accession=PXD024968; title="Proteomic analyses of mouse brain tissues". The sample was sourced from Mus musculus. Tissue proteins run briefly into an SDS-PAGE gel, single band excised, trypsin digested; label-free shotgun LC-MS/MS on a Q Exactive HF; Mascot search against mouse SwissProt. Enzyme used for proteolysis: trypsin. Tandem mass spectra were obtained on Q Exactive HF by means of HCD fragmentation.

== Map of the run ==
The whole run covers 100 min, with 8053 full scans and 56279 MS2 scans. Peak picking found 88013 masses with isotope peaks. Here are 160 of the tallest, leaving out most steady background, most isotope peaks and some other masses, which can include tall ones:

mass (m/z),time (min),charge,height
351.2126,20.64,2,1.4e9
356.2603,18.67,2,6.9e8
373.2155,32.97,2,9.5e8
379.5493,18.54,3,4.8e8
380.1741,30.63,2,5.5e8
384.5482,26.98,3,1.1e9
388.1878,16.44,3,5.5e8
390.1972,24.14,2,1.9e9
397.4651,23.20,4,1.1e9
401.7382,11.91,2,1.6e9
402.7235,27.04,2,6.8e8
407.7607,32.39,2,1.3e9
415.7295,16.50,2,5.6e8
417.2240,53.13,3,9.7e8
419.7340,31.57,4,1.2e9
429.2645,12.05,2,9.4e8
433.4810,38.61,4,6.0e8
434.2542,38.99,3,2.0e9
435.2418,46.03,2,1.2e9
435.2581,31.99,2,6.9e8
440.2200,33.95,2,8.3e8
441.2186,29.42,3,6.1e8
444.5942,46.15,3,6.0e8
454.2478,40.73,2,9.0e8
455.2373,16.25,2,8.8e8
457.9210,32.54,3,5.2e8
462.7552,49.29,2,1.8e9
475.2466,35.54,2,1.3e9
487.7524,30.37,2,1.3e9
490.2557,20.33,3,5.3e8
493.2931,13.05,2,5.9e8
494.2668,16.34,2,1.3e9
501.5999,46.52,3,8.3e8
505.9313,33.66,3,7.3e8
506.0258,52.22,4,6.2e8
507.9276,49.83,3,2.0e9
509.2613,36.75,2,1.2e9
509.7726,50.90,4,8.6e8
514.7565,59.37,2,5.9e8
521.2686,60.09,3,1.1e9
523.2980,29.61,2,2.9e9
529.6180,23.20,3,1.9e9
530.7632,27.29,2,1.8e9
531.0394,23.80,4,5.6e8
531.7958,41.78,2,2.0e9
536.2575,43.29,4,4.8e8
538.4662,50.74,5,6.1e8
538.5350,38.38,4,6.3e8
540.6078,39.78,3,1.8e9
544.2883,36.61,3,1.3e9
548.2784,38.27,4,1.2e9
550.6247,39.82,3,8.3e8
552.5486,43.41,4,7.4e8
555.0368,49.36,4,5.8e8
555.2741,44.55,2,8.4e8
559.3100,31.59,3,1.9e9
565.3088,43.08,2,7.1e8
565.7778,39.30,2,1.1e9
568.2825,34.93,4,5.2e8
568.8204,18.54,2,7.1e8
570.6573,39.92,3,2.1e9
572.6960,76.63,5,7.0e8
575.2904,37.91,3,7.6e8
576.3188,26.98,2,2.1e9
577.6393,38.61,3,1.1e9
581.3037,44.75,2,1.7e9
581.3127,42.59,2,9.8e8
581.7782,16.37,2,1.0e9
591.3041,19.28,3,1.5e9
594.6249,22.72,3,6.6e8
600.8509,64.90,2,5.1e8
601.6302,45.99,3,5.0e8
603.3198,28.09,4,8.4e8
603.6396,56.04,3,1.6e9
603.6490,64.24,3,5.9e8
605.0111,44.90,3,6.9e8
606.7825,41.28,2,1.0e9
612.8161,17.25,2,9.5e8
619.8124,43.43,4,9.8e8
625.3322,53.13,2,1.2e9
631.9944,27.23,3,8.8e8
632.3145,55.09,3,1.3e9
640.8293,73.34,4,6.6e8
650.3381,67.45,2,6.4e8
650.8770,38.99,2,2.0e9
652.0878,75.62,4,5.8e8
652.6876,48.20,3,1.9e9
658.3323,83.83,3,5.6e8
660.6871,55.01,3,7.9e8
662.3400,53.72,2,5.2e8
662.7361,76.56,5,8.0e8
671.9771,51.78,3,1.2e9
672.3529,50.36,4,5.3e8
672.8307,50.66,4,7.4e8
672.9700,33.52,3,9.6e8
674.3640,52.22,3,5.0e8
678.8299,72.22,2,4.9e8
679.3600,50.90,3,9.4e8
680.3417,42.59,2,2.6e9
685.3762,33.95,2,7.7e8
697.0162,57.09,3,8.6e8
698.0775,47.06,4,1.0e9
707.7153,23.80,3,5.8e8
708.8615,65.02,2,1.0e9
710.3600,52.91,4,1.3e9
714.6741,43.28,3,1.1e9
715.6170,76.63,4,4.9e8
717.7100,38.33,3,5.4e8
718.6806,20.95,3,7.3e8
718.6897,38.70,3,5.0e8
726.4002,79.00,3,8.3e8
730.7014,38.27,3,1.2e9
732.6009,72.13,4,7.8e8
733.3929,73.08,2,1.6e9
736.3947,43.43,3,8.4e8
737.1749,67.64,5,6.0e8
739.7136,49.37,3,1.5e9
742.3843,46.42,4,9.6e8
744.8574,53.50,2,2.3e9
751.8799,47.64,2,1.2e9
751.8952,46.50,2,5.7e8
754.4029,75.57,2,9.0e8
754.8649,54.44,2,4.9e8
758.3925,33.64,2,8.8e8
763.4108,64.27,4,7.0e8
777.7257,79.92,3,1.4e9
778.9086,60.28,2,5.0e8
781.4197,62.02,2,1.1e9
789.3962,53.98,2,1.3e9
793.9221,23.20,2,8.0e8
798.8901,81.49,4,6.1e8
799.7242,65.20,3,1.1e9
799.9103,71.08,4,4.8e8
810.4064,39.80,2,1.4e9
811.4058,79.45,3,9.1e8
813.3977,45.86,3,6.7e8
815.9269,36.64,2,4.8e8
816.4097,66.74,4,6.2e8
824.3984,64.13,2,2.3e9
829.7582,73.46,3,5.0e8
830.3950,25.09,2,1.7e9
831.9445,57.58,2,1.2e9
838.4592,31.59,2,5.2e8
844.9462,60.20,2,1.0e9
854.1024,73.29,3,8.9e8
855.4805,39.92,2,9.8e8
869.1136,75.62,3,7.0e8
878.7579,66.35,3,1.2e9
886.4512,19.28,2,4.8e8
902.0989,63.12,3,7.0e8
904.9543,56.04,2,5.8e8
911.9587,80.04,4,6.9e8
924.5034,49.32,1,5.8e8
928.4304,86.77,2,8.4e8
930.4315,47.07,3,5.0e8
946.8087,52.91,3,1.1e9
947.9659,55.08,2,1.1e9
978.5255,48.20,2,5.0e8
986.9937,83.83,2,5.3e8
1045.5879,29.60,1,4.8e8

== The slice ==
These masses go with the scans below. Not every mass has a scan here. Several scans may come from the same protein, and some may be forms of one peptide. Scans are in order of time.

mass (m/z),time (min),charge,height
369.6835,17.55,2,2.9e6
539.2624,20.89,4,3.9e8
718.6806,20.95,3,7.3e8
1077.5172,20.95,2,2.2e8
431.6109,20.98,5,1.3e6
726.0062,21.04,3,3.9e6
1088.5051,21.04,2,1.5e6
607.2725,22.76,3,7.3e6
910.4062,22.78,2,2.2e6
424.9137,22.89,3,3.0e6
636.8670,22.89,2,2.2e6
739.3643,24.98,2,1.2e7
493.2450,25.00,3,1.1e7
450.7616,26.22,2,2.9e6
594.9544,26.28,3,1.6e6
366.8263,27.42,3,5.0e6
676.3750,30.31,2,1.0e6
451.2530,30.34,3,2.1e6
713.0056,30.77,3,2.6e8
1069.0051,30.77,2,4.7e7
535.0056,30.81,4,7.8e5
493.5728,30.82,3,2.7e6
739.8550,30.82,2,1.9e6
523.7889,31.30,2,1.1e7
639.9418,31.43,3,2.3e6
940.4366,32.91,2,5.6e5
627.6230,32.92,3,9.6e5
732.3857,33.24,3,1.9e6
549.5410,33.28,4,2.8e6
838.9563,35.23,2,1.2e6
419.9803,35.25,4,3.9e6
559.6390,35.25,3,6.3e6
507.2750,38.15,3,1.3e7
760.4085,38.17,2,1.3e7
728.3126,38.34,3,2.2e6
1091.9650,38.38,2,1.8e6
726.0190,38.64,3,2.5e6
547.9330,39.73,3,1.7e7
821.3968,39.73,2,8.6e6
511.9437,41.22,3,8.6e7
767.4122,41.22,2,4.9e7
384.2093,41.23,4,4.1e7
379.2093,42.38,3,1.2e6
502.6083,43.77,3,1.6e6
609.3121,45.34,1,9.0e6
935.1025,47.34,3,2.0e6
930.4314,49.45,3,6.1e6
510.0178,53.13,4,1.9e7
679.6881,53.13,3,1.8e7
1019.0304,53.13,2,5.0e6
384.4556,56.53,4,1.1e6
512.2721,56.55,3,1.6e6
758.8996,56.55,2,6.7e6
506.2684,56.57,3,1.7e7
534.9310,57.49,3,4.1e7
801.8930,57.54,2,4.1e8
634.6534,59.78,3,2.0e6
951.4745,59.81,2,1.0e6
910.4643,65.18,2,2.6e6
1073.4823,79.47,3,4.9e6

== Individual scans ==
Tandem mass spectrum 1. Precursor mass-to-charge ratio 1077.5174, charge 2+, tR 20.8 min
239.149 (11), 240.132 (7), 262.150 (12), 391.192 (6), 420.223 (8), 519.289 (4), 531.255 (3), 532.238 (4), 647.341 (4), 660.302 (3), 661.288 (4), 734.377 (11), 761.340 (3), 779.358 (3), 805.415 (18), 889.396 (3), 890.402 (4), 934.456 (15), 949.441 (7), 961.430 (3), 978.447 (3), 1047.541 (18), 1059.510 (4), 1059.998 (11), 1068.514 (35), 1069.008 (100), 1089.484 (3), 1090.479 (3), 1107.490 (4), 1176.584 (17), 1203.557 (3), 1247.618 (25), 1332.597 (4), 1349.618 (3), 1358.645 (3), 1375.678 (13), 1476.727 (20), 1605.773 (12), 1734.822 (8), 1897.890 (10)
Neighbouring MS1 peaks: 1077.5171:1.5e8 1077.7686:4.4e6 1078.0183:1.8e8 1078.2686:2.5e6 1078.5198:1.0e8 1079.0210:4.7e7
Peak identities: 239.149 b2-H2O, 240.132 b2-NH3, 262.150 y2, 391.192 y3, 420.223 b3, 519.289 y4, 531.255 b4-H2O, 532.238 b4-NH3, 647.341 y5, 660.302 b5-H2O, 661.288 b5-NH3, 734.377 y6, 761.340 b6-H2O, 779.358 b6, 805.415 y7, 889.396 b7-H2O, 934.456 y8, 949.441 y16^2, 961.430 b8-NH3, 978.447 b8, 1047.541 y9, 1068.514 precursor-H2O^2, 1069.008 precursor-NH3^2, 1089.484 b9-H2O, 1090.479 b9-H2O M+1, 1107.490 b9, 1176.584 y10, 1203.557 b10-NH3, 1247.618 y11, 1332.597 b11-NH3, 1349.618 b11, 1358.645 y12-NH3, 1375.678 y12, 1476.727 y13, 1605.773 y14, 1734.822 y15
Likeliest peptide: QKYEETQAELEASQKESR - 0.99

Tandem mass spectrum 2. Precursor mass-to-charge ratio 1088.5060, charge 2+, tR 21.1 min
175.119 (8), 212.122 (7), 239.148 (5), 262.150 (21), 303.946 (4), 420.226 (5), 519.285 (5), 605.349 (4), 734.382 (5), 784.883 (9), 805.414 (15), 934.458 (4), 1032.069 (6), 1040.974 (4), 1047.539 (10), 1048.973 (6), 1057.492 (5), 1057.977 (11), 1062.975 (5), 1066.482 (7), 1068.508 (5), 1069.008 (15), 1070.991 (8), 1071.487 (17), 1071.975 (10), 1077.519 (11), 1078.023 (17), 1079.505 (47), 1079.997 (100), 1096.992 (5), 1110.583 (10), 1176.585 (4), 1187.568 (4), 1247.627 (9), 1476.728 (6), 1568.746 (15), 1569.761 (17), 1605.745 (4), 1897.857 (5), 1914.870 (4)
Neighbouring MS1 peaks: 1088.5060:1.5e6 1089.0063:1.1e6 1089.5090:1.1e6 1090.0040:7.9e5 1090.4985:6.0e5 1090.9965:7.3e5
Compared with scan 1, this peptide measures about 21.98 Da heavier. Recurring here: that scan's y4, y6, y7, y8, y9, y10, y11 and y13.
Peak identities: 175.119 y1, 239.148 b2-H2O, 262.150 y2, 420.226 b3, 519.285 y4, 734.382 y6, 805.414 y7, 934.458 y8, 1047.539 y9, 1079.505 precursor-H2O^2, 1079.997 precursor-NH3^2, 1176.585 y10, 1247.627 y11, 1476.728 y13, 1897.857 b16-NH3, 1914.870 b16
Likeliest peptide: QKYEETQAELEASQKESR and a sodium ion in place of a proton (+21.982 Da), position not fixed by the fragments - 0.90

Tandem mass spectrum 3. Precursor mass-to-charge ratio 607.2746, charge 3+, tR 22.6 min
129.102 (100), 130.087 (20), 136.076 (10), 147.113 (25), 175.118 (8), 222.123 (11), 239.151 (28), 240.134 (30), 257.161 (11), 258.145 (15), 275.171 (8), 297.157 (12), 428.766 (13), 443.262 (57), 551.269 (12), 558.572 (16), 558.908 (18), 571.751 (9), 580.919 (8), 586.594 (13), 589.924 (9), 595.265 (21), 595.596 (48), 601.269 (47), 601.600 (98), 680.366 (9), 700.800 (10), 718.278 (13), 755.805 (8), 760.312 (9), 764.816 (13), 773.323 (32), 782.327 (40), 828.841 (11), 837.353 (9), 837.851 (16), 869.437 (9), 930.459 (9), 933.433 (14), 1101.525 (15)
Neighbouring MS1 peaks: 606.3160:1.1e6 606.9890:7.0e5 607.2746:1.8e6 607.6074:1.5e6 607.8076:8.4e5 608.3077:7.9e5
Peak identities: 129.102 y1-H2O, 130.087 y1-NH3, 136.076 imm(Y), 147.113 y1, 239.151 b2-H2O, 240.134 b2-NH3, 257.161 b2, 258.145 y2-NH3, 275.171 y2, 571.751 y10^2, 601.269 precursor-H2O^3, 601.600 precursor-NH3^3, 700.800 y12^2, 764.816 b13-NH3^2, 773.323 b13^2, 782.327 y13^2, 828.841 b14-NH3^2, 837.353 b14^2, 837.851 y14-NH3^2
Likeliest peptide: QKYEETQAELEASQK plus a potassium ion in place of a proton (+37.956 Da), site not determined - 0.40

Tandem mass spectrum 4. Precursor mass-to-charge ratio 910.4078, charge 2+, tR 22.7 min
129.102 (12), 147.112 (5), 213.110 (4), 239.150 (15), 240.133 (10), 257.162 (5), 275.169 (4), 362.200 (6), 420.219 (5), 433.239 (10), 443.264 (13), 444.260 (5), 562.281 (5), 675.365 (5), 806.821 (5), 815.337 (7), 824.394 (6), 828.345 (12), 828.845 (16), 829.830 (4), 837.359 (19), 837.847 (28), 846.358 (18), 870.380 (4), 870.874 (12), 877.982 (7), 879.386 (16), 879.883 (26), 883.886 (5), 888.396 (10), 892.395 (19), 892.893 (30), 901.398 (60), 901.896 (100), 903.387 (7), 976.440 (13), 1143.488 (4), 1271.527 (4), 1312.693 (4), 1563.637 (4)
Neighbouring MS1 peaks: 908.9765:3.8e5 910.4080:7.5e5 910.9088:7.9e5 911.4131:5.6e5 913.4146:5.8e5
Peak identities: 129.102 y1-H2O, 147.112 y1, 239.150 b2-H2O, 240.133 b2-NH3, 257.162 b2, 275.169 y2, 362.200 y3, 420.219 b3, 433.239 y4, 562.281 y5, 675.365 y6, 828.345 b14-H2O^2, 828.845 b14-NH3^2, 837.359 b14^2, 901.398 precursor-H2O^2, 901.896 precursor-NH3^2, 1271.527 y11, 1563.637 y13
Likeliest peptide: QKYEETQAELEASQK, carrying a potassium ion in place of a proton (+37.956 Da) at an undetermined site - 0.90

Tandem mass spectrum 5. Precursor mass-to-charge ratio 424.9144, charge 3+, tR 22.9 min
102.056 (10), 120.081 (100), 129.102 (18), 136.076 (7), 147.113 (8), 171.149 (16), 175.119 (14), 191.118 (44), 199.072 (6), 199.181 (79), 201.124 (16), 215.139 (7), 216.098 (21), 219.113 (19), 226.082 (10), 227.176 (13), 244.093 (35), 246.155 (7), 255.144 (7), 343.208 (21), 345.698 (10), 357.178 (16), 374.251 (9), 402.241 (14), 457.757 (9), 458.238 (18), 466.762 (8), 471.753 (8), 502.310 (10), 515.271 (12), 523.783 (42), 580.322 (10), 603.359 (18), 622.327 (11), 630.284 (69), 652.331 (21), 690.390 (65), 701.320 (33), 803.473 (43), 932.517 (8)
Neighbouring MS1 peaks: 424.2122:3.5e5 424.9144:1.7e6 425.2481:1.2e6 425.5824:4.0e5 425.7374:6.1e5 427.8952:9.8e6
Peak identities: 102.056 imm(E), 175.119 y1, 199.181 a2, 201.124 internal LS, 216.098 internal NE-CO, 226.082 internal NE-H2O, 227.176 b2, 244.093 internal NE, 246.155 y2, 345.698 y6^2, 357.178 internal INE, 374.251 y3, 402.241 y7^2, 457.757 y8-H2O^2, 466.762 y8^2, 502.310 y4, 515.271 y9-NH3^2, 523.783 y9^2, 580.322 y10^2, 603.359 y5, 690.390 y6, 803.473 y7, 932.517 y8
Likeliest peptide: LINELSTQKAR - 0.99

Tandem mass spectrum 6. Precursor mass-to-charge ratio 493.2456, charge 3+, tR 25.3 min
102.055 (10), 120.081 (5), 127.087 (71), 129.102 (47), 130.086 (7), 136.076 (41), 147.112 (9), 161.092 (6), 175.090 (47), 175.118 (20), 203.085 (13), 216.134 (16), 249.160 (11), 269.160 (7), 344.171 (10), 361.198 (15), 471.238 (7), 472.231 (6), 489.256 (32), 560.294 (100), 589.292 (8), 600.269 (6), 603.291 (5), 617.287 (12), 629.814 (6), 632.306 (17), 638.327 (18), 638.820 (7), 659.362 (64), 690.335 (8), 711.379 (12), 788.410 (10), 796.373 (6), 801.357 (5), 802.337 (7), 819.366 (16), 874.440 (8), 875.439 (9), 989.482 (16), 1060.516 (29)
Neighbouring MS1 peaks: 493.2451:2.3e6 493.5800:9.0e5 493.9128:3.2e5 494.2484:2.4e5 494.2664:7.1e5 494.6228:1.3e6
Peak identities: 102.055 imm(E), 175.090 a2, 175.118 y1, 203.085 b2, 216.134 internal SK, 344.171 y2-NH3, 361.198 y2, 471.238 b5-H2O, 560.294 y4, 603.291 b6, 629.814 y11-NH3^2, 638.327 y11^2, 659.362 y5, 788.410 y6, 801.357 b8-H2O, 802.337 b8-NH3, 819.366 b8, 875.439 y7, 989.482 b10, 1060.516 y9
Likeliest peptide: AMSKANSEVAQWR - 0.99

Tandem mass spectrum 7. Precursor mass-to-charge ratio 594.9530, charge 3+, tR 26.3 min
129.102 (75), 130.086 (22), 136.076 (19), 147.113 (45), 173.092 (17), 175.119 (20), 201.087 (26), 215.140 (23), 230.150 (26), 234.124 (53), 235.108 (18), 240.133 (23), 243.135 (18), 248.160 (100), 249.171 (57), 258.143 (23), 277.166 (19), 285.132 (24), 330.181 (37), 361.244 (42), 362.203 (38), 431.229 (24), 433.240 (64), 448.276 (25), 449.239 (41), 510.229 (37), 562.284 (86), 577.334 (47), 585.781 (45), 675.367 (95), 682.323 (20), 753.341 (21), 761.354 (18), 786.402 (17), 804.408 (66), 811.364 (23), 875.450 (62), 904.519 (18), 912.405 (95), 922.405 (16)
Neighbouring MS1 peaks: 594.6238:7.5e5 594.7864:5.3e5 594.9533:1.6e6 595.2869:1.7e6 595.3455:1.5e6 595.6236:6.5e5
Peak identities: 129.102 y1-H2O, 130.086 y1-NH3, 136.076 imm(Y), 147.113 y1, 173.092 y3-NH3^2, 240.133 b2-NH3, 258.143 y2-NH3, 362.203 y3, 433.240 y4, 562.284 y5, 675.367 y6, 786.402 y7-H2O, 804.408 y7, 875.450 y8
Likeliest peptide: QKYEETQAELEASQK with an M+1 precursor - 0.45 or QKYEETQ[+0.9840]AELEASQK - 0.35 or Q[+0.9840]KYEETQAELEASQK - 0.05

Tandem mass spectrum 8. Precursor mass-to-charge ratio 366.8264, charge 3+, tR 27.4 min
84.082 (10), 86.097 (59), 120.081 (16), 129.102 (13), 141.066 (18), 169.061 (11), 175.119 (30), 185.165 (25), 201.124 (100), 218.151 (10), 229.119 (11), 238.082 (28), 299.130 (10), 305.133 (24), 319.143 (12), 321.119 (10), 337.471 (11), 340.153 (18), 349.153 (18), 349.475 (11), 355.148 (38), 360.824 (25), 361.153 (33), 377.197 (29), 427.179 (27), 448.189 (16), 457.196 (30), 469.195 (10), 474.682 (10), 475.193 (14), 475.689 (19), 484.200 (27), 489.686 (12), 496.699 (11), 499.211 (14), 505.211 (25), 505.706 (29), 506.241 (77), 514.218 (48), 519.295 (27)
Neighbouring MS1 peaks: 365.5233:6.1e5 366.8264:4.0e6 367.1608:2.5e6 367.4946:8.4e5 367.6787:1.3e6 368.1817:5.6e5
Peak identities: none
Likeliest peptide: unidentified

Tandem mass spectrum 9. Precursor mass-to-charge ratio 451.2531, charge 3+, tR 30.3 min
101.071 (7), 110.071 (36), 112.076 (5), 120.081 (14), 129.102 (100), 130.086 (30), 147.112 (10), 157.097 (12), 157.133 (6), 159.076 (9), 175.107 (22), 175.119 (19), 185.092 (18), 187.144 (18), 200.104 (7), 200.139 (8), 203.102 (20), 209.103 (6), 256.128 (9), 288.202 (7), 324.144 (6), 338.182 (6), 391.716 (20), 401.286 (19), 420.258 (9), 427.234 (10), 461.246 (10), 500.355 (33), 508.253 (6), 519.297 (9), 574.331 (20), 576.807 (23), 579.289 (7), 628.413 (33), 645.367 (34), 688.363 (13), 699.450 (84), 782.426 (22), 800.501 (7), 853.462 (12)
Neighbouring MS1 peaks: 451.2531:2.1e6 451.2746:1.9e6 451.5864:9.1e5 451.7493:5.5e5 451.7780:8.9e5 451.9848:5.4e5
Peak identities: 101.071 imm(Q), 110.071 imm(H), 175.119 y1, 185.092 b4-NH3^2, 200.139 b2, 391.716 y7^2, 427.234 y8^2, 461.246 y4, 519.297 y10^2, 574.331 y5, 576.807 y11^2, 645.367 y6, 782.426 y7, 853.462 y8
Likeliest peptide: AKN[+0.9840]ALAHALQSAR - 0.98

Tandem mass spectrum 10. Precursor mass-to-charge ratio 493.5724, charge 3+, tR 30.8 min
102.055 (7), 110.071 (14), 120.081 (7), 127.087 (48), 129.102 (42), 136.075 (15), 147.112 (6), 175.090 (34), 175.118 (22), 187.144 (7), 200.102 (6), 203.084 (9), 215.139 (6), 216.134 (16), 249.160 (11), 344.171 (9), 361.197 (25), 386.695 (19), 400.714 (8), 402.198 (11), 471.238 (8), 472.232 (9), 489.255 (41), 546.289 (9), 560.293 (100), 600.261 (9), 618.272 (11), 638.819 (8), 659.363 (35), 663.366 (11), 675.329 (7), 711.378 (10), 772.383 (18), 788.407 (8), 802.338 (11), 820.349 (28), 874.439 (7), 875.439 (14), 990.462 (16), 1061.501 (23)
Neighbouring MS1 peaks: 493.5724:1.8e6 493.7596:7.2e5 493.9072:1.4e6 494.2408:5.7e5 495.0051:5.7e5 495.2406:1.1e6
Compared with scan 6, the neutral mass is about 0.98 Da heavier. Shared peaks include that scan's b2, y1, y2, y4, y5, y6 and y7. Moved by the same mass, divided by the ion's charge: that scan's b8 to 820.349, b10 to 990.462, y9 to 1061.501, y11^2 to 638.819.
Peak identities: 102.055 imm(E), 175.090 a2, 175.118 y1, 200.102 internal AQ, 203.084 b2, 216.134 internal SK, 344.171 y2-NH3, 361.197 y2, 402.198 internal SKAN[+0.9840], 471.238 b5-H2O, 472.232 y3-NH3, 489.255 b5, 560.293 y4, 638.819 y11^2, 659.363 y5, 788.407 y6, 802.338 b8-H2O, 820.349 b8, 875.439 y7, 990.462 b10, 1061.501 y9
Likeliest peptide: AMSKAN[+0.9840]SEVAQWR - 0.99

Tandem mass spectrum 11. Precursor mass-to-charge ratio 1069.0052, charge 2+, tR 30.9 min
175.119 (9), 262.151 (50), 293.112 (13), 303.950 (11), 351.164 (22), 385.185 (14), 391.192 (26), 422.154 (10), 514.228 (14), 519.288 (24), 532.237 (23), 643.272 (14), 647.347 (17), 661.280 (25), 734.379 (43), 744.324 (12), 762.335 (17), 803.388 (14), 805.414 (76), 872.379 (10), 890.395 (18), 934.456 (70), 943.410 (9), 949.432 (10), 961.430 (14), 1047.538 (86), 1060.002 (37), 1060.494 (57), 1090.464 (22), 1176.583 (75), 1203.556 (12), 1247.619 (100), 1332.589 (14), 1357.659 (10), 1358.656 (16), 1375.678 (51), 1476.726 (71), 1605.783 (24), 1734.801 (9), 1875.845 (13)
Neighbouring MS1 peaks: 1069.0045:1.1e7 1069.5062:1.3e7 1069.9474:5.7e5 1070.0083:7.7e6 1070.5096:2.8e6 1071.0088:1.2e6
Compared with scan 1, this peptide measures about 17.02 Da lighter. The peaks in common include that scan's y9, y10, y11, y12, y13, y14, y15 and y16^2. Moved by the same mass: that scan's b6 to 762.335, b8 to 961.430, b9 to 1090.464, b11 to 1332.589.
Peak identities: 175.119 y1, 262.151 y2, 293.112 internal YE, 385.185 b3-H2O, 391.192 y3, 422.154 internal YEE, 514.228 b4-H2O, 519.288 y4, 532.237 b4, 643.272 b5-H2O, 647.347 y5, 661.280 b5, 734.379 y6, 744.324 b6-H2O, 762.335 b6, 803.388 y14^2, 805.414 y7, 872.379 b7-H2O, 890.395 b7, 934.456 y8, 943.410 b8-H2O, 949.432 y16^2, 961.430 b8, 1047.538 y9, 1060.002 precursor-H2O^2, 1060.494 precursor-NH3^2, 1090.464 b9, 1176.583 y10, 1203.556 b10, 1247.619 y11, 1332.589 b11, 1357.659 y12-H2O, 1358.656 y12-NH3, 1375.678 y12, 1476.726 y13, 1605.783 y14, 1734.801 y15, 1875.845 b16
Likeliest peptide: [-17.0265]-QKYEETQAELEASQKESR - 0.99

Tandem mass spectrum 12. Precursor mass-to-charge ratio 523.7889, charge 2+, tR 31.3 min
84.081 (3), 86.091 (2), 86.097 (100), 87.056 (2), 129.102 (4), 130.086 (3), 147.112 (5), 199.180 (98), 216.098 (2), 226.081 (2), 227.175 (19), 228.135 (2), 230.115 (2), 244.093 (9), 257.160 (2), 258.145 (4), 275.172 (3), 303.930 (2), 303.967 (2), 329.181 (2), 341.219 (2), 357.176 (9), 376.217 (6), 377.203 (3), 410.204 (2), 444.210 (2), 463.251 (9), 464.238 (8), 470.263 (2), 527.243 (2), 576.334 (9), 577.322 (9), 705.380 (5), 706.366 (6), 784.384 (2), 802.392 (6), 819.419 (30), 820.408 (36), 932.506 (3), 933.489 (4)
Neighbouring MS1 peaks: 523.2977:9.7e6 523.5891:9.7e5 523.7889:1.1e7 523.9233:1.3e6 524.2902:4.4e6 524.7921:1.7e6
Peak identities: 84.081 imm(K-NH3), 86.097 imm(L/I), 129.102 y1-H2O, 130.086 y1-NH3, 147.112 y1, 199.180 a2, 227.175 b2, 230.115 internal TQ, 257.160 y2-H2O, 258.145 y2-NH3, 275.172 y2, 376.217 y3, 463.251 y4, 576.334 y5, 705.380 y6, 802.392 y7-H2O, 820.408 y7, 933.489 y8
Likeliest peptide: LIN[+0.9840]ELSTQK - 0.30 or LINELSTQK with an M+1 precursor - 0.15 or LINELSTQ[+0.9840]K - 0.10

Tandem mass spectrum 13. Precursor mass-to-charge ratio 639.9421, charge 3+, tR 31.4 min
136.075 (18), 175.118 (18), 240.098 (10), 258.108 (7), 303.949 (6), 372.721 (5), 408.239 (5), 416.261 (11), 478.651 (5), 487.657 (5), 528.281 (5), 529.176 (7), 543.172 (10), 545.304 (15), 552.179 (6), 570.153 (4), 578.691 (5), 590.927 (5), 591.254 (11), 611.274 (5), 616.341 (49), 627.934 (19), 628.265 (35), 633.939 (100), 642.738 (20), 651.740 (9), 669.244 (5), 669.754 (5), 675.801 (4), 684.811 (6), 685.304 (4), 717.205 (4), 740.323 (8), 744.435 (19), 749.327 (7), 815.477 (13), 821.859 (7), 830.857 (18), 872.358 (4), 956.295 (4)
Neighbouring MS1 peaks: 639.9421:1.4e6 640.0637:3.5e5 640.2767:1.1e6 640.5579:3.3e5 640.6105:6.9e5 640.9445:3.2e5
Peak identities: 136.075 imm(Y), 175.118 y1, 240.098 b2-H2O, 258.108 b2, 372.721 y6^2, 408.239 y7^2, 416.261 y3, 528.281 y4-NH3, 545.304 y4, 611.274 y10-H2O^2, 616.341 y5, 633.939 precursor-H2O^3, 642.738 b10-H2O^2, 651.740 b10^2, 675.801 y11-H2O^2, 684.811 y11^2, 740.323 y12-H2O^2, 744.435 y6, 749.327 y12^2, 815.477 y7, 821.859 y13-H2O^2, 830.857 y13^2, 872.358 b14^2, 956.295 b7-H2O
Likeliest peptide: EQYEEEQEAKAELQR + a calcium ion in place of two protons (+37.947 Da) (site open) - 0.90

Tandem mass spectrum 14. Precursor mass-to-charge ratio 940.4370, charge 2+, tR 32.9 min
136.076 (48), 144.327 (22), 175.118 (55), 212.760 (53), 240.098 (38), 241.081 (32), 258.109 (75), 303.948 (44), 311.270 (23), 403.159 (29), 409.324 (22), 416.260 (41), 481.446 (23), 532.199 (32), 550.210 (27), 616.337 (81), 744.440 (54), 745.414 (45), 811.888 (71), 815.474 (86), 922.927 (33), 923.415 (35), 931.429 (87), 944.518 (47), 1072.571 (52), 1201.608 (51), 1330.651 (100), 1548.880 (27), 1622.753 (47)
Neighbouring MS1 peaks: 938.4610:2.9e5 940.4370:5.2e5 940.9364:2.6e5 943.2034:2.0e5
Relative to scan 13, the neutral mass is about 37.95 Da lighter. Shared peaks include scan 13's b2, y1, y3, y5, y6 and y7. Shifted by that mass, divided by the ion's charge: that scan's y13^2 to 811.888.
Peak identities: 136.076 imm(Y), 175.118 y1, 240.098 b2-H2O, 241.081 b2-NH3, 258.109 b2, 403.159 b3-H2O, 416.260 y3, 532.199 b4-H2O, 550.210 b4, 616.337 y5, 744.440 y6, 811.888 y13^2, 815.474 y7, 931.429 precursor-H2O^2, 944.518 y8, 1072.571 y9, 1201.608 y10, 1330.651 y11, 1622.753 y13
Likeliest peptide: EQYEEEQEAKAELQR - 0.99

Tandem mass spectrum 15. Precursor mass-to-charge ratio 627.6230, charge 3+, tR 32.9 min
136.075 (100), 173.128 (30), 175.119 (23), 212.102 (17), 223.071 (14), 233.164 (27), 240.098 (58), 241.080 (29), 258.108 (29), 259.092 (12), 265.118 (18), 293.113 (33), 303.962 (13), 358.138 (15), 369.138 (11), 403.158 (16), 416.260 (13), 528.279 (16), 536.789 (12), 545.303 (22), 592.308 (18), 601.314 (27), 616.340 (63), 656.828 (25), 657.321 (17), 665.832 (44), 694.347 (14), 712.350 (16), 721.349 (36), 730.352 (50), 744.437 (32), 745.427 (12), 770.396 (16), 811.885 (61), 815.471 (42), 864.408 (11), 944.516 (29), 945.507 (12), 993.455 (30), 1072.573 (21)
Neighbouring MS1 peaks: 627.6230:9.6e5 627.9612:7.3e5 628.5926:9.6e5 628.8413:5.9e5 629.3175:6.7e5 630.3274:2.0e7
Peak identities: 136.075 imm(Y), 175.119 y1, 240.098 b2-H2O, 241.080 b2-NH3, 258.108 b2, 259.092 internal EE, 265.118 internal YE-CO, 293.113 internal YE, 403.158 b3-H2O, 416.260 y3, 528.279 y4-NH3, 536.789 y9^2, 545.303 y4, 592.308 y10-H2O^2, 601.314 y10^2, 616.340 y5, 656.828 y11-H2O^2, 657.321 y11-NH3^2, 665.832 y11^2, 721.349 y12-H2O^2, 730.352 y12^2, 744.437 y6, 811.885 y13^2, 815.471 y7, 944.516 y8, 1072.573 y9
Likeliest peptide: EQYEEEQEAKAELQR with an M+1 precursor - 0.85

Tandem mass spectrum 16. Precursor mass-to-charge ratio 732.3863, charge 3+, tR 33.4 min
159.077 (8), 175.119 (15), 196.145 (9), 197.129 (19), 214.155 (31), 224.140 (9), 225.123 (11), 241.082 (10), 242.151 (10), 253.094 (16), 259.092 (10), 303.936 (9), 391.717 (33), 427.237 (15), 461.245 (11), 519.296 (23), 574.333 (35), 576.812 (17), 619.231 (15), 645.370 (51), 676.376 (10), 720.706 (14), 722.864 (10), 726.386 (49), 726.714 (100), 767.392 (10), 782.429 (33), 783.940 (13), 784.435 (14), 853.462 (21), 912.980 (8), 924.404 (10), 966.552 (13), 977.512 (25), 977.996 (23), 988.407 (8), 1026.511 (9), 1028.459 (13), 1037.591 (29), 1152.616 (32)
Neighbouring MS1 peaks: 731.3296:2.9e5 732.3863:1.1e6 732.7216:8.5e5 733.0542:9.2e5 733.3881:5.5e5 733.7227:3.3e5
Relative to scan 9, the neutral mass is about 843.40 Da heavier. Shared peaks include scan 9's y5, y6, y7, y7^2, y8, y8^2, y10^2 and y11^2.
Peak identities: 159.077 internal SA, 175.119 y1, 214.155 a2, 224.140 b2-H2O, 225.123 b2-NH3, 241.082 internal EE-H2O, 242.151 b2, 259.092 internal EE, 391.717 y7^2, 427.237 y8^2, 461.245 y4, 519.296 y10^2, 574.333 y5, 576.812 y11^2, 645.370 y6, 676.376 y13^2, 726.386 precursor-H2O^3, 726.714 precursor-NH3^3, 782.429 y7, 783.940 y15^2, 784.435 y15^2 M+1, 853.462 y8, 912.980 y17^2, 966.552 y9, 977.512 y18^2, 1026.511 b9-NH3, 1037.591 y10, 1152.616 y11
Likeliest peptide: QLEEESKAKN[+0.9840]ALAHALQSAR - 0.99

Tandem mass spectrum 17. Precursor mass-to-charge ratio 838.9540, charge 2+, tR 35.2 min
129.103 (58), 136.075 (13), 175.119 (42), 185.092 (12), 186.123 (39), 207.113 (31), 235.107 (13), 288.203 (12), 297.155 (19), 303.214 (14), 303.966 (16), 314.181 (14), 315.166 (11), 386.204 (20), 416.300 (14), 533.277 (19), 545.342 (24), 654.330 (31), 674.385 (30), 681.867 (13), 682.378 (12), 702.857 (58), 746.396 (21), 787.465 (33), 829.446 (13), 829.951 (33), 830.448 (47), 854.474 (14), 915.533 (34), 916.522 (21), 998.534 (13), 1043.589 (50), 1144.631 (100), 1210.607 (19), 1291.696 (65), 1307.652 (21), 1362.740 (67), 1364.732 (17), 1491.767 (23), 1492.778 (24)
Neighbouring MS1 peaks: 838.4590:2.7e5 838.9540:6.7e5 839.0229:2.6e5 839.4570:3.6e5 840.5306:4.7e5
Peak identities: 175.119 y1, 186.123 b2, 297.155 b3-H2O, 303.214 y2, 315.166 b3, 386.204 b4, 416.300 y3, 533.277 b5, 545.342 y4, 674.385 y5, 681.867 y11^2, 746.396 y12^2, 787.465 y6, 829.951 precursor-H2O^2, 830.448 precursor-NH3^2, 915.533 y7, 1043.589 y8, 1144.631 y9, 1291.696 y10, 1362.740 y11, 1491.767 y12, 1492.778 y12 M+1
Likeliest peptide: GKQ[+0.9840]AFTQQIEELKR - 0.99

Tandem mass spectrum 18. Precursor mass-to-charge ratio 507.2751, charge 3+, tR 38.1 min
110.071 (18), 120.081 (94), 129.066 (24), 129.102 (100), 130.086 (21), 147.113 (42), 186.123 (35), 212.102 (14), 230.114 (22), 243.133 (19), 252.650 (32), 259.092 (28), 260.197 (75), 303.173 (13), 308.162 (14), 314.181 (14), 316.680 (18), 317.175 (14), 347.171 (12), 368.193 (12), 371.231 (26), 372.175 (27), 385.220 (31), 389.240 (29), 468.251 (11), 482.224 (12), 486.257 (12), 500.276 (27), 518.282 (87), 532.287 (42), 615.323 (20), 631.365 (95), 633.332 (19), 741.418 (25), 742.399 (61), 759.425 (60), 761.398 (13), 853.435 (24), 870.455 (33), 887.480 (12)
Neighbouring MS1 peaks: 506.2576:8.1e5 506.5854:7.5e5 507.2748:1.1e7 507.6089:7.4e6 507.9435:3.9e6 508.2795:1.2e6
Peak identities: 120.081 imm(F), 129.102 y1-H2O, 130.086 y1-NH3, 147.113 y1, 186.123 b2, 212.102 internal TQ-H2O, 230.114 internal TQ, 243.133 internal IE, 259.092 internal EE, 260.197 y2, 308.162 b6-H2O^2, 314.181 b3, 317.175 b6^2, 347.171 internal QAF, 368.193 b4-NH3, 371.231 y3-H2O, 372.175 internal IEE, 385.220 b4, 389.240 y3, 486.257 y8-NH3^2, 500.276 y4-H2O, 518.282 y4, 532.287 b5, 615.323 b6-H2O, 631.365 y5, 633.332 b6, 741.418 y6-H2O, 742.399 y6-NH3, 759.425 y6, 761.398 b7, 870.455 y7-NH3, 887.480 y7
Likeliest peptide: GKQAFTQQIEELK - 0.99

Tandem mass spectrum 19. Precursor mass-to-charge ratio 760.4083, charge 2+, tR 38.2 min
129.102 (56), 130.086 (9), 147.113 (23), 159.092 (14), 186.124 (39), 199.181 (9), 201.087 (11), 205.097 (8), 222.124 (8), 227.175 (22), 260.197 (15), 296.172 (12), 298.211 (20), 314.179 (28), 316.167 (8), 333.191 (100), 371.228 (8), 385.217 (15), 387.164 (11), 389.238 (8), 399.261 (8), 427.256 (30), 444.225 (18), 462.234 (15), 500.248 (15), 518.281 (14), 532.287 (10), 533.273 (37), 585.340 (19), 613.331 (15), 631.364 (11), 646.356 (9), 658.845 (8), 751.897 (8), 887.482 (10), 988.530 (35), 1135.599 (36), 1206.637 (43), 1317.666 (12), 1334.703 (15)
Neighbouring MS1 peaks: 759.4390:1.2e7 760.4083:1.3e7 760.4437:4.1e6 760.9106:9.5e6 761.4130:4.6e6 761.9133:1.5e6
Same neutral mass as scan 18, at another charge and at about the same time. The peaks in common include scan 18's b4, b5, y1, y2, y3, y4, y5 and y7.
Peak identities: 129.102 y1-H2O, 130.086 y1-NH3, 147.113 y1, 186.124 b2, 260.197 y2, 296.172 b3-H2O, 314.179 b3, 371.228 y3-H2O, 385.217 b4, 389.238 y3, 518.281 y4, 532.287 b5, 631.364 y5, 658.845 y11-H2O^2, 751.897 precursor-NH3^2, 887.482 y7, 988.530 y8, 1135.599 y9, 1206.637 y10, 1317.666 y11-NH3, 1334.703 y11
Likeliest peptide: GKQAFTQQIEELK - 0.99

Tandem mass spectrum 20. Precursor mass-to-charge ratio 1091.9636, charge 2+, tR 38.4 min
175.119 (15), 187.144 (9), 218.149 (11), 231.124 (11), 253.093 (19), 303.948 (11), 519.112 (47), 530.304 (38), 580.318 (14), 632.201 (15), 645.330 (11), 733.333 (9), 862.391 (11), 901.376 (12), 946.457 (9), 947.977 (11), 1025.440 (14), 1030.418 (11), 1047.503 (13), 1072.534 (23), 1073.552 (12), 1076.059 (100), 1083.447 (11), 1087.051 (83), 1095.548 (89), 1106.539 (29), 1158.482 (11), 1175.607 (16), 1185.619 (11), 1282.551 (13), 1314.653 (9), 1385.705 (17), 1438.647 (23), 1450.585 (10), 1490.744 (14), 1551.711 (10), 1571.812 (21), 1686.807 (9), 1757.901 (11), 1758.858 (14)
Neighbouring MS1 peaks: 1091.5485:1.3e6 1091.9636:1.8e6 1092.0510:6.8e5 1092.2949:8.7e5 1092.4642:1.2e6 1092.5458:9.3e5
Peak identities: 218.149 y2, 253.093 b2, 519.112 b4, 632.201 b5, 733.333 y6, 862.391 y7, 901.376 b7, 1025.440 y8, 1030.418 b8, 1083.447 precursor-NH3^2, 1158.482 b9, 1282.551 y10, 1438.647 y11, 1450.585 b11, 1551.711 y12
Likeliest peptide: HDC[+47.9847]DLLREQYEEEQEAK - 0.90

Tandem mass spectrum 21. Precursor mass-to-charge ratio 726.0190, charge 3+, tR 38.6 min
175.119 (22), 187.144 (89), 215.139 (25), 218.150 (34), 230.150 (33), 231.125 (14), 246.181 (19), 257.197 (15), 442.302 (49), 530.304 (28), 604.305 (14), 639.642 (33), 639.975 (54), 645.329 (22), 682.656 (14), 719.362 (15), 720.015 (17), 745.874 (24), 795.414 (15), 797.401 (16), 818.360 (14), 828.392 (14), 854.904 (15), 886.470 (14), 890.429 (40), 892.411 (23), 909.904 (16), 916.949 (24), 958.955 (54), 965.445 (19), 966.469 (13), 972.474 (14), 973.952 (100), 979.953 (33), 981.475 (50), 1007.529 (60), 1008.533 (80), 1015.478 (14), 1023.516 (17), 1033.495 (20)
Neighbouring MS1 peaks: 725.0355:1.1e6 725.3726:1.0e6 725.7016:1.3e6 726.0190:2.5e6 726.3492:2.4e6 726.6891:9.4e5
Peak identities: 218.150 y2, 230.150 b2, 720.015 precursor-H2O^3, 892.411 y15^2, 965.445 y16-NH3^2, 973.952 y16^2, 979.953 b16^2, 1015.478 b17^2
Likeliest peptide: TKYETDAIQRTEELEEAK with a sodium ion in place of a proton (+21.982 Da) (unlocalised) - 0.40

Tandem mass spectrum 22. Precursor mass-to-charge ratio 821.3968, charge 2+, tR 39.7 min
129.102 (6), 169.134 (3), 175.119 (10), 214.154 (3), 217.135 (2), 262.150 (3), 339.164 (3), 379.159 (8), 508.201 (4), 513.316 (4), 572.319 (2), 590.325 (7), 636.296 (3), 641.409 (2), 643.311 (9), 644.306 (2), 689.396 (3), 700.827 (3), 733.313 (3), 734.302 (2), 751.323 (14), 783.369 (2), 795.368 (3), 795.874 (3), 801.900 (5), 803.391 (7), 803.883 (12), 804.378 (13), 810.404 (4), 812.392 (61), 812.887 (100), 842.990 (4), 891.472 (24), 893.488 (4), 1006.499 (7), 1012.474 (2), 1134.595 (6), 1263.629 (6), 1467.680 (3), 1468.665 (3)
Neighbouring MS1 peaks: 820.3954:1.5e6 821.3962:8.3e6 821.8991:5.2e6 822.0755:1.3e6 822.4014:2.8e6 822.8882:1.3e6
Peak identities: 175.119 y1, 214.154 a2, 262.150 y2, 379.159 b3, 508.201 b4, 572.319 y5-H2O, 590.325 y5, 636.296 b5, 689.396 y6, 700.827 y12^2, 733.313 b6-H2O, 734.302 b6-NH3, 751.323 b6, 812.392 precursor-H2O^2, 812.887 precursor-NH3^2, 891.472 y8, 1006.499 y9, 1134.595 y10, 1263.629 y11, 1467.680 b13
Likeliest peptide: QLDEKDAMVSQLSR and a sodium ion in place of a proton (+21.982 Da), position not fixed by the fragments - 0.90

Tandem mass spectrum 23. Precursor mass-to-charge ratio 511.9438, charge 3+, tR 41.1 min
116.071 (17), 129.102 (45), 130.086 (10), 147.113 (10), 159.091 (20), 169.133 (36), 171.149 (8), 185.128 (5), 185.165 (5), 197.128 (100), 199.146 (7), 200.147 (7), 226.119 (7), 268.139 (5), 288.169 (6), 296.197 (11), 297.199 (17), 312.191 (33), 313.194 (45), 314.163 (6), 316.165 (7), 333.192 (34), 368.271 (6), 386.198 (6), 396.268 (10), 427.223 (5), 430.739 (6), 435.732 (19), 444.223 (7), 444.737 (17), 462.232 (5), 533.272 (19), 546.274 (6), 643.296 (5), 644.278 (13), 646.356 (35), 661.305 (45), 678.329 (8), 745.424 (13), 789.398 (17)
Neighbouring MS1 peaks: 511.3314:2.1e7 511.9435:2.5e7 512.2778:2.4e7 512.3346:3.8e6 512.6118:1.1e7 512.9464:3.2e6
Peak identities: 129.102 y1-H2O, 130.086 y1-NH3, 147.113 y1, 159.091 imm(W), 185.128 internal LA, 268.139 b2-NH3, 316.165 y2-NH3, 333.192 y2, 386.198 b6-H2O^2, 435.732 b7-H2O^2, 444.223 y3-H2O, 444.737 b7^2, 462.232 y3, 533.272 y4, 546.274 b4, 643.296 b5-H2O, 644.278 b5-NH3, 646.356 y5, 661.305 b5, 745.424 y6, 789.398 b6
Likeliest peptide: QRNFDKVLAEWK - 0.99

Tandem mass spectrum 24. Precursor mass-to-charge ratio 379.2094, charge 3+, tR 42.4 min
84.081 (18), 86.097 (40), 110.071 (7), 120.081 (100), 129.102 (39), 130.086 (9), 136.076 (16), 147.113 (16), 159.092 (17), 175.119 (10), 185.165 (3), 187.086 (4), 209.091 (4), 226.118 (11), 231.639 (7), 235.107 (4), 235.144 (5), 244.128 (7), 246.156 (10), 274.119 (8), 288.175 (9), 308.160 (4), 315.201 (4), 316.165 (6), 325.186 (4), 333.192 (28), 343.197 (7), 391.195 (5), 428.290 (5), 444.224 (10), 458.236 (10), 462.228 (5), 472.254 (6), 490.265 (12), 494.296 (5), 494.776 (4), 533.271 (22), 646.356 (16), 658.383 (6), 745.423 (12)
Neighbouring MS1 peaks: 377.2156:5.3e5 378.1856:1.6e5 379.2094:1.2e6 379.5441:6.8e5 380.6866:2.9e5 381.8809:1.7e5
Compared with scan 23, the neutral mass is about 398.20 Da lighter. The peaks in common include scan 23's y1, y2, y4, y5 and y6. Moved by the same mass: that scan's b6 to 391.195 (b3 here).
Peak identities: 84.081 imm(K-NH3), 86.097 imm(L/I), 120.081 imm(F), 129.102 y1-H2O, 130.086 y1-NH3, 147.113 y1, 159.092 imm(W), 235.107 a2, 244.128 internal DK, 316.165 y2-NH3, 333.192 y2, 343.197 internal DKV, 391.195 b3, 444.224 y3-H2O, 472.254 b4-H2O, 490.265 b4, 494.776 y8^2, 533.271 y4, 646.356 y5, 745.423 y6
Likeliest peptide: FDKVLAEWK - 0.99

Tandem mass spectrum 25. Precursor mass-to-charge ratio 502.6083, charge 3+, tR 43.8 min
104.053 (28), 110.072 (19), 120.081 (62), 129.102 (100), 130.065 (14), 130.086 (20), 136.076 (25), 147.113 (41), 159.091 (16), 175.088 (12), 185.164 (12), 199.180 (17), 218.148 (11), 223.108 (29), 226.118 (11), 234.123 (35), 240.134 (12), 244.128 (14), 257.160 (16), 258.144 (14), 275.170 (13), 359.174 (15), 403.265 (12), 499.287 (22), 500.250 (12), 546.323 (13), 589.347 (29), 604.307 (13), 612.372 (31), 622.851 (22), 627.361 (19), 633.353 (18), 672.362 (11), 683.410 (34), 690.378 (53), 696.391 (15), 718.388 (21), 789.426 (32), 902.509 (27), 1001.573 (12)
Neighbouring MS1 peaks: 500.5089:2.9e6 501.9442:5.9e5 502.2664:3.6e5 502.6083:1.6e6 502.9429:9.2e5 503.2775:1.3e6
Peak identities: 120.081 imm(F), 129.102 y1-H2O, 130.086 y1-NH3, 147.113 y1, 159.091 imm(W), 234.123 a2, 244.128 internal DK, 257.160 y2-H2O, 258.144 y2-NH3, 275.170 y2, 403.265 y3, 500.250 internal LAEW, 589.347 y4, 604.307 b5, 622.851 y10^2, 696.391 y11^2, 718.388 y5, 789.426 y6, 902.509 y7, 1001.573 y8
Likeliest peptide: NFDKVLAEWKQK - 0.99

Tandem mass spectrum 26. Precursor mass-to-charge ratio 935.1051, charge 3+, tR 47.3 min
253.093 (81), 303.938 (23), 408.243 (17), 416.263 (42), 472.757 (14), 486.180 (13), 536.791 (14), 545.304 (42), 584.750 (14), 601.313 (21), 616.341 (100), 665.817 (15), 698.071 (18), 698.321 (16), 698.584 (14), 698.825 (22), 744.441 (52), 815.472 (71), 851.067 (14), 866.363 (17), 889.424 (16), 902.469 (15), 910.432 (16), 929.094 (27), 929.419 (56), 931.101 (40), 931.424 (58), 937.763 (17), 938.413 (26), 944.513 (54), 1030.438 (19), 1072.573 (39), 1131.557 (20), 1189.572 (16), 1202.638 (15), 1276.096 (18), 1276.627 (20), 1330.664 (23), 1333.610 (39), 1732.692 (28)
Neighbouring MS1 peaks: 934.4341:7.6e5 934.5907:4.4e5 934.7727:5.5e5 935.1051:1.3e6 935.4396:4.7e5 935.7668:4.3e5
Peak identities: none
Likeliest peptide: unassigned

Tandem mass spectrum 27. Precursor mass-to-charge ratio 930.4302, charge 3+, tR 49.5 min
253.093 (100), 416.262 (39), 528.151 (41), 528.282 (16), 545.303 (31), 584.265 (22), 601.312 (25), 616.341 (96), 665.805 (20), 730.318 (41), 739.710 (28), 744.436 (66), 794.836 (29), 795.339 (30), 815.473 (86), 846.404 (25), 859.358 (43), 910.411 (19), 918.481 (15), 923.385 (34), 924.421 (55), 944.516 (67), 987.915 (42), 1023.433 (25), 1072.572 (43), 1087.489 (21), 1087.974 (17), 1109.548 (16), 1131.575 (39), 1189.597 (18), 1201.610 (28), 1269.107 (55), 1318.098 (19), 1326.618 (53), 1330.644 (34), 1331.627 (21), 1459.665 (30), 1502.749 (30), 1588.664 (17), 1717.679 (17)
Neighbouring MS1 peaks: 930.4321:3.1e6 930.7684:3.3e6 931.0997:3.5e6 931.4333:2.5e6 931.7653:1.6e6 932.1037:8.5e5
Relative to scan 14, the neutral mass is about 909.41 Da heavier. The peaks in common include that scan's y3, y5, y6, y7, y8, y9, y10 and y11.
Peak identities: 253.093 b2, 416.262 y3, 528.151 b4, 528.282 y4-NH3, 545.303 y4, 584.265 b9^2, 601.312 y10^2, 616.341 y5, 665.805 b10^2, 730.318 b11^2, 744.436 y6, 794.836 b12^2, 795.339 b12^2 M+1, 815.473 y7, 846.404 y20^3, 859.358 b13^2, 910.411 b7, 923.385 b14^2, 924.421 precursor-H2O^3, 944.516 y8, 987.915 b15^2, 1023.433 b16^2, 1072.572 y9, 1087.489 b17^2, 1131.575 y18^2, 1201.610 y10, 1269.107 y20^2, 1318.098 y21-NH3^2, 1326.618 y21^2, 1330.644 y11, 1588.664 b12
Likeliest peptide: HDC[+57.0215]DLLREQYEEEQEAKAELQR - 0.99

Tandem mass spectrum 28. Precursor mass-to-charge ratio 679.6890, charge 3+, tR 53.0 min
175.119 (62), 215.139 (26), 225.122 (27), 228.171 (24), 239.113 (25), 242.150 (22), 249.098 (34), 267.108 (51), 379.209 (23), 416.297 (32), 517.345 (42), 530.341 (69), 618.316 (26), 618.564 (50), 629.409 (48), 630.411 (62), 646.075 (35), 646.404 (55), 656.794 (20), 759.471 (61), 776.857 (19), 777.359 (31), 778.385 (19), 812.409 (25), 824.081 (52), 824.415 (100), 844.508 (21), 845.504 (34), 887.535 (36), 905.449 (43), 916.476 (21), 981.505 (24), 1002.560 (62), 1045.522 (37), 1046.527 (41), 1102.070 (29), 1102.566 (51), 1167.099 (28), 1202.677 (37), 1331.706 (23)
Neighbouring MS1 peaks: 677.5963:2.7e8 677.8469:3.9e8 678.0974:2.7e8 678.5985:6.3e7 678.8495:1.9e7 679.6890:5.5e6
Peak identities: 175.119 y1, 228.171 b2, 416.297 y3, 517.345 y4, 759.471 y6, 812.409 y13^2, 887.535 y7, 905.449 y15^2, 1002.560 y8, 1202.677 y10, 1331.706 y11
Likeliest peptide: VKN[+0.9840]AYEESLDQLETLKR - 0.95

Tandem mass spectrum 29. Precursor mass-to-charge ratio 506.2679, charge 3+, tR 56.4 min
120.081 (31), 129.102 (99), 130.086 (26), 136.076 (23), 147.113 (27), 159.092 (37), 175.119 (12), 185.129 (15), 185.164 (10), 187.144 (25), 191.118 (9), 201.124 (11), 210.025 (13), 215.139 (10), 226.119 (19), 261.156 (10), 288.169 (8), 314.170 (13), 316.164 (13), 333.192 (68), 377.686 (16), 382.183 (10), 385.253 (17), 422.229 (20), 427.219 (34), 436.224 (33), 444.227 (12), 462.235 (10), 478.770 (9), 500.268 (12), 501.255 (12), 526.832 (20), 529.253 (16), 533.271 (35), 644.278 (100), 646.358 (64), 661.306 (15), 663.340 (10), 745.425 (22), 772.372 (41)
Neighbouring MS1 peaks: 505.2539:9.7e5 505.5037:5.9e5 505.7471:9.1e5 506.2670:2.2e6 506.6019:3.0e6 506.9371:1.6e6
Against scan 23, the neutral mass is about 17.03 Da lighter. The peaks in common include scan 23's y1, y2, y3, y4, y5 and y6. Moved by the same mass, divided by the ion's charge: that scan's b4 to 529.253, b5 to 644.278, b6 to 772.372, b7^2 to 436.224.
Peak identities: 120.081 imm(F), 129.102 y1-H2O, 130.086 y1-NH3, 147.113 y1, 159.092 imm(W), 185.129 internal LA, 314.170 internal LAE, 316.164 y2-NH3, 333.192 y2, 377.686 b6-H2O^2, 382.183 b3, 427.219 b7-H2O^2, 436.224 b7^2, 444.227 y3-H2O, 462.235 y3, 500.268 precursor-H2O^3, 501.255 a4, 529.253 b4, 533.271 y4, 644.278 b5, 646.358 y5, 745.425 y6, 772.372 b6
Likeliest peptide: [-17.0265]-QRNFDKVLAEWK - 0.99

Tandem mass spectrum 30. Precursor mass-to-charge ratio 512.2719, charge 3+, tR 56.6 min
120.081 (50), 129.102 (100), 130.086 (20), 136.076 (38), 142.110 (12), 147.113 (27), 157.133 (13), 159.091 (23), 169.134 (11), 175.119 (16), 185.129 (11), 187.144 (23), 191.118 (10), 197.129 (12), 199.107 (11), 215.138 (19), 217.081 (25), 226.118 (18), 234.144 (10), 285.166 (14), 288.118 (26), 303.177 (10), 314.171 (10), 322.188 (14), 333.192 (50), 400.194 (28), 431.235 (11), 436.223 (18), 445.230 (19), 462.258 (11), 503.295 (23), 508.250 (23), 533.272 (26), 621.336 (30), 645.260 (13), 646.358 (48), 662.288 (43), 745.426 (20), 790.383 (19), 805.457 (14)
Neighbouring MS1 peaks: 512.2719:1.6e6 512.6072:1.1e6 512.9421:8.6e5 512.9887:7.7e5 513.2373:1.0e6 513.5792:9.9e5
Against scan 23, this peptide measures about 0.98 Da heavier. Recurring here: scan 23's y1, y2, y4, y5 and y6. Moved by the same mass, divided by the ion's charge: that scan's b5 to 662.288, b6 to 790.383, b7^2 to 445.230.
Peak identities: 120.081 imm(F), 129.102 y1-H2O, 130.086 y1-NH3, 147.113 y1, 157.133 internal LA-CO, 159.091 imm(W), 185.129 internal LA, 285.166 b2, 314.171 internal LAE, 333.192 y2, 400.194 b3, 436.223 b7-H2O^2, 445.230 b7^2, 533.272 y4, 645.260 b5-NH3, 646.358 y5, 662.288 b5, 745.426 y6, 790.383 b6
Likeliest peptide: QRN[+0.9840]FDKVLAEWK - 0.95

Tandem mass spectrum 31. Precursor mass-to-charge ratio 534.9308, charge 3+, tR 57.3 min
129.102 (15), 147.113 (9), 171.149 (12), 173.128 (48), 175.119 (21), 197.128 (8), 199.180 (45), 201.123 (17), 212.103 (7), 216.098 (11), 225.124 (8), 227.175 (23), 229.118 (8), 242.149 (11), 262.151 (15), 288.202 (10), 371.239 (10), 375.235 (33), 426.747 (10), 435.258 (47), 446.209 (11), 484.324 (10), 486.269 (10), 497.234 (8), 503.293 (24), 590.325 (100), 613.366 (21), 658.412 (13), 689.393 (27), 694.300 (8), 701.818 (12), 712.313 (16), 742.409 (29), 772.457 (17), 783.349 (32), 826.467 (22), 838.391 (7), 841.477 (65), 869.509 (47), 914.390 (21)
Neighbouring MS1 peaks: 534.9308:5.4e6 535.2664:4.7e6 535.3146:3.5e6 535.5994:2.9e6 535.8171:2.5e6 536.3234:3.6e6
Relative to scan 22, the neutral mass is about 39.01 Da lighter. The peaks in common include that scan's y1, y2, y5 and y6. Shifted by that mass: scan 22's b6 to 712.313.
Peak identities: 175.119 y1, 197.128 a2, 225.124 b2, 262.151 y2, 375.235 y3, 446.209 internal KDAM, 486.269 y4-NH3, 503.293 y4, 590.325 y5, 689.393 y6, 694.300 b6-H2O, 712.313 b6, 783.349 b7, 914.390 b8
Likeliest peptide: [-17.0265]-QLDEKDAMVSQLSR - 0.99

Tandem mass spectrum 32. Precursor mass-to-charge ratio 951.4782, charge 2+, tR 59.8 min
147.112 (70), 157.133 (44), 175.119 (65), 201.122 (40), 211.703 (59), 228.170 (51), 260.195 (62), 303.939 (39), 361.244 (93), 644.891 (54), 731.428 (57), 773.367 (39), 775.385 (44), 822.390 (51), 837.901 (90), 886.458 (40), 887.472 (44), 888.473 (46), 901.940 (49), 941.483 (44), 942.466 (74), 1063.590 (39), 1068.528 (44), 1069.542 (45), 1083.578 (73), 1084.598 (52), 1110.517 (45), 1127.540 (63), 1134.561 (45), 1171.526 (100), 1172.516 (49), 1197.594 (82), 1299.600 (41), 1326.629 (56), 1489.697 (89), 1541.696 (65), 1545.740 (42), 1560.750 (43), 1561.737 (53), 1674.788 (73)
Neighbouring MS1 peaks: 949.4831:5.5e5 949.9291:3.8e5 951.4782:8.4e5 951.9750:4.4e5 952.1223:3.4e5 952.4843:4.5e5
Peak identities: 147.112 y1, 201.122 internal SL, 228.170 b2, 260.195 y2, 361.244 y3, 731.428 y6, 837.901 y14^2, 901.940 y15^2, 942.466 precursor-H2O^2, 1171.526 b10, 1197.594 y10, 1299.600 b11, 1326.629 y11, 1489.697 y12, 1541.696 b13, 1560.750 y13, 1674.788 y14
Likeliest peptide: VKNAYEESLDQLETLK + a sodium ion in place of a proton (+21.982 Da) (site open) - 0.90

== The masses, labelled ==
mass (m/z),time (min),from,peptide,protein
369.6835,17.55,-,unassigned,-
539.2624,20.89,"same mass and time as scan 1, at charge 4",QKYEETQAELEASQKESR,Myh4
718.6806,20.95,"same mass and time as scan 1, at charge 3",QKYEETQAELEASQKESR,Myh4
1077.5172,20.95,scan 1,QKYEETQAELEASQKESR,Myh4
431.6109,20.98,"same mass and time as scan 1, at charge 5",QKYEETQAELEASQKESR,Myh4
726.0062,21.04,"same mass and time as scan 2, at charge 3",QKYEETQAELEASQKESR with a sodium ion in place of a proton (+21.982 Da) (unlocalised),Myh4
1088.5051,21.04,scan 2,QKYEETQAELEASQKESR with a sodium ion in place of a proton (+21.982 Da); the site is not settled,Myh4
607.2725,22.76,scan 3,"QKYEETQAELEASQK plus a potassium ion in place of a proton (+37.956 Da), site not determined (only a guess)","Myh4, if the peptide is right"
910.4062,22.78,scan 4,"QKYEETQAELEASQK plus a potassium ion in place of a proton (+37.956 Da), site not determined",Myh4
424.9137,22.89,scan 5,LINELSTQKAR,Myh4
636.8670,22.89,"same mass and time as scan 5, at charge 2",LINELSTQKAR,Myh4
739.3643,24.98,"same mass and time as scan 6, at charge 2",AMSKANSEVAQWR,Myh4 (or a close relative)
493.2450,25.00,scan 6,AMSKANSEVAQWR,Myh4 (or a close relative)
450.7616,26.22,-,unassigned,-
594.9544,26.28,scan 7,QKYEETQAELEASQK with an M+1 precursor (modification uncertain),Myh4
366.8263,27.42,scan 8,unassigned,-
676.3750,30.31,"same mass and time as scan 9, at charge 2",AKN[+0.9840]ALAHALQSAR,Myh4 (or a close relative)
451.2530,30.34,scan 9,AKN[+0.9840]ALAHALQSAR,Myh4 (or a close relative)
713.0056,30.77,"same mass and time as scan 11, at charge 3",[-17.0265]-QKYEETQAELEASQKESR,Myh4
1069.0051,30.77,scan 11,[-17.0265]-QKYEETQAELEASQKESR,Myh4
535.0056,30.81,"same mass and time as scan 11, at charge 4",[-17.0265]-QKYEETQAELEASQKESR,Myh4
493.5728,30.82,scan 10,AMSKAN[+0.9840]SEVAQWR,Myh4 (or a close relative)
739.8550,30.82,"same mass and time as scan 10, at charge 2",AMSKAN[+0.9840]SEVAQWR,Myh4 (or a close relative)
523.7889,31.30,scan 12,LIN[+0.9840]ELSTQK (only a guess),"Myh4, if the peptide is right"
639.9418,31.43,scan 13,EQYEEEQEAKAELQR + a calcium ion in place of two protons (+37.947 Da) (site open),Myh4 (or a close relative)
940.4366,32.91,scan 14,EQYEEEQEAKAELQR,Myh4 (or a close relative)
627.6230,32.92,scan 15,EQYEEEQEAKAELQR with an M+1 precursor,Myh4 (or a close relative)
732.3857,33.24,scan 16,QLEEESKAKN[+0.9840]ALAHALQSAR,Myh4
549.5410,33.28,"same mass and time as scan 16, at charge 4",QLEEESKAKN[+0.9840]ALAHALQSAR,Myh4
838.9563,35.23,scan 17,GKQ[+0.9840]AFTQQIEELKR,Myh4 (or a close relative)
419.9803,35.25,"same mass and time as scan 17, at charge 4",GKQ[+0.9840]AFTQQIEELKR,Myh4 (or a close relative)
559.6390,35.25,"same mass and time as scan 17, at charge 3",GKQ[+0.9840]AFTQQIEELKR,Myh4 (or a close relative)
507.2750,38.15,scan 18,GKQAFTQQIEELK,Myh4 (or a close relative)
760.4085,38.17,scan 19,GKQAFTQQIEELK,Myh4 (or a close relative)
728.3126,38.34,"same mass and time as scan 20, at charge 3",HDC[+47.9847]DLLREQYEEEQEAK,Myh4 (or a close relative)
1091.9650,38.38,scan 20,HDC[+47.9847]DLLREQYEEEQEAK,Myh4 (or a close relative)
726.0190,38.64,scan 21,TKYETDAIQRTEELEEAK + a sodium ion in place of a proton (+21.982 Da) (site open) (only a guess),"Myh4 (or a close relative), if the peptide is right"
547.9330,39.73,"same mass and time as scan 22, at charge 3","QLDEKDAMVSQLSR and a sodium ion in place of a proton (+21.982 Da), position not fixed by the fragments",Myh4
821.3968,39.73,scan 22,"QLDEKDAMVSQLSR plus a sodium ion in place of a proton (+21.982 Da), site not determined",Myh4
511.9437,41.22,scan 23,QRNFDKVLAEWK,Myh4 (or a close relative)
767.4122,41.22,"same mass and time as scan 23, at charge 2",QRNFDKVLAEWK,Myh4 (or a close relative)
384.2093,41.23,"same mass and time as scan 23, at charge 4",QRNFDKVLAEWK,Myh4 (or a close relative)
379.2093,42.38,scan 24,FDKVLAEWK,Myh4 (or a close relative)
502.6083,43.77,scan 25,NFDKVLAEWKQK,Myh4
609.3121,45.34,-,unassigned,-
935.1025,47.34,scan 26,unassigned,-
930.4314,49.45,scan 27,HDC[+57.0215]DLLREQYEEEQEAKAELQR,Myh4 (or a close relative)
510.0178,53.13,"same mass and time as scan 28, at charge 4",VKN[+0.9840]AYEESLDQLETLKR,Myh4
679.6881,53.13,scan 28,VKN[+0.9840]AYEESLDQLETLKR,Myh4
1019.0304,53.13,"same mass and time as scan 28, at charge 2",VKN[+0.9840]AYEESLDQLETLKR,Myh4
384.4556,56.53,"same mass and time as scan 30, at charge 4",QRN[+0.9840]FDKVLAEWK,Myh4 (or a close relative)
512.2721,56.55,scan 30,QRN[+0.9840]FDKVLAEWK,Myh4 (or a close relative)
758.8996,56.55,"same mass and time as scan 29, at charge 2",[-17.0265]-QRNFDKVLAEWK,Myh4 (or a close relative)
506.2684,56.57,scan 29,[-17.0265]-QRNFDKVLAEWK,Myh4 (or a close relative)
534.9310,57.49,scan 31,[-17.0265]-QLDEKDAMVSQLSR,Myh4
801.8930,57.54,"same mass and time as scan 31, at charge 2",[-17.0265]-QLDEKDAMVSQLSR,Myh4
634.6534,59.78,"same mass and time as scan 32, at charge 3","VKNAYEESLDQLETLK and a sodium ion in place of a proton (+21.982 Da), position not fixed by the fragments",Myh4
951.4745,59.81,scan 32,VKNAYEESLDQLETLK with a sodium ion in place of a proton (+21.982 Da); the site is not settled,Myh4
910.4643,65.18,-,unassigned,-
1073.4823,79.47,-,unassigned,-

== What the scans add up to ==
- Scans 1, 2, 4, 5, 6, 7, 9, 10, 11, 13, 14, 15, 16, 17, 18, 19, 20, 22, 23, 24, 25, 27, 28, 29, 30, 31 and 32: 17 peptides of Myosin-4 (Myh4, Q5SX39). These scans cover residues 1273-1283, 1294-1376, 1450-1479 and 1488-1504 of its 1939 residues. 9 of the peptides could also come from a close relative. Scans 3, 12 and 21 may belong here too.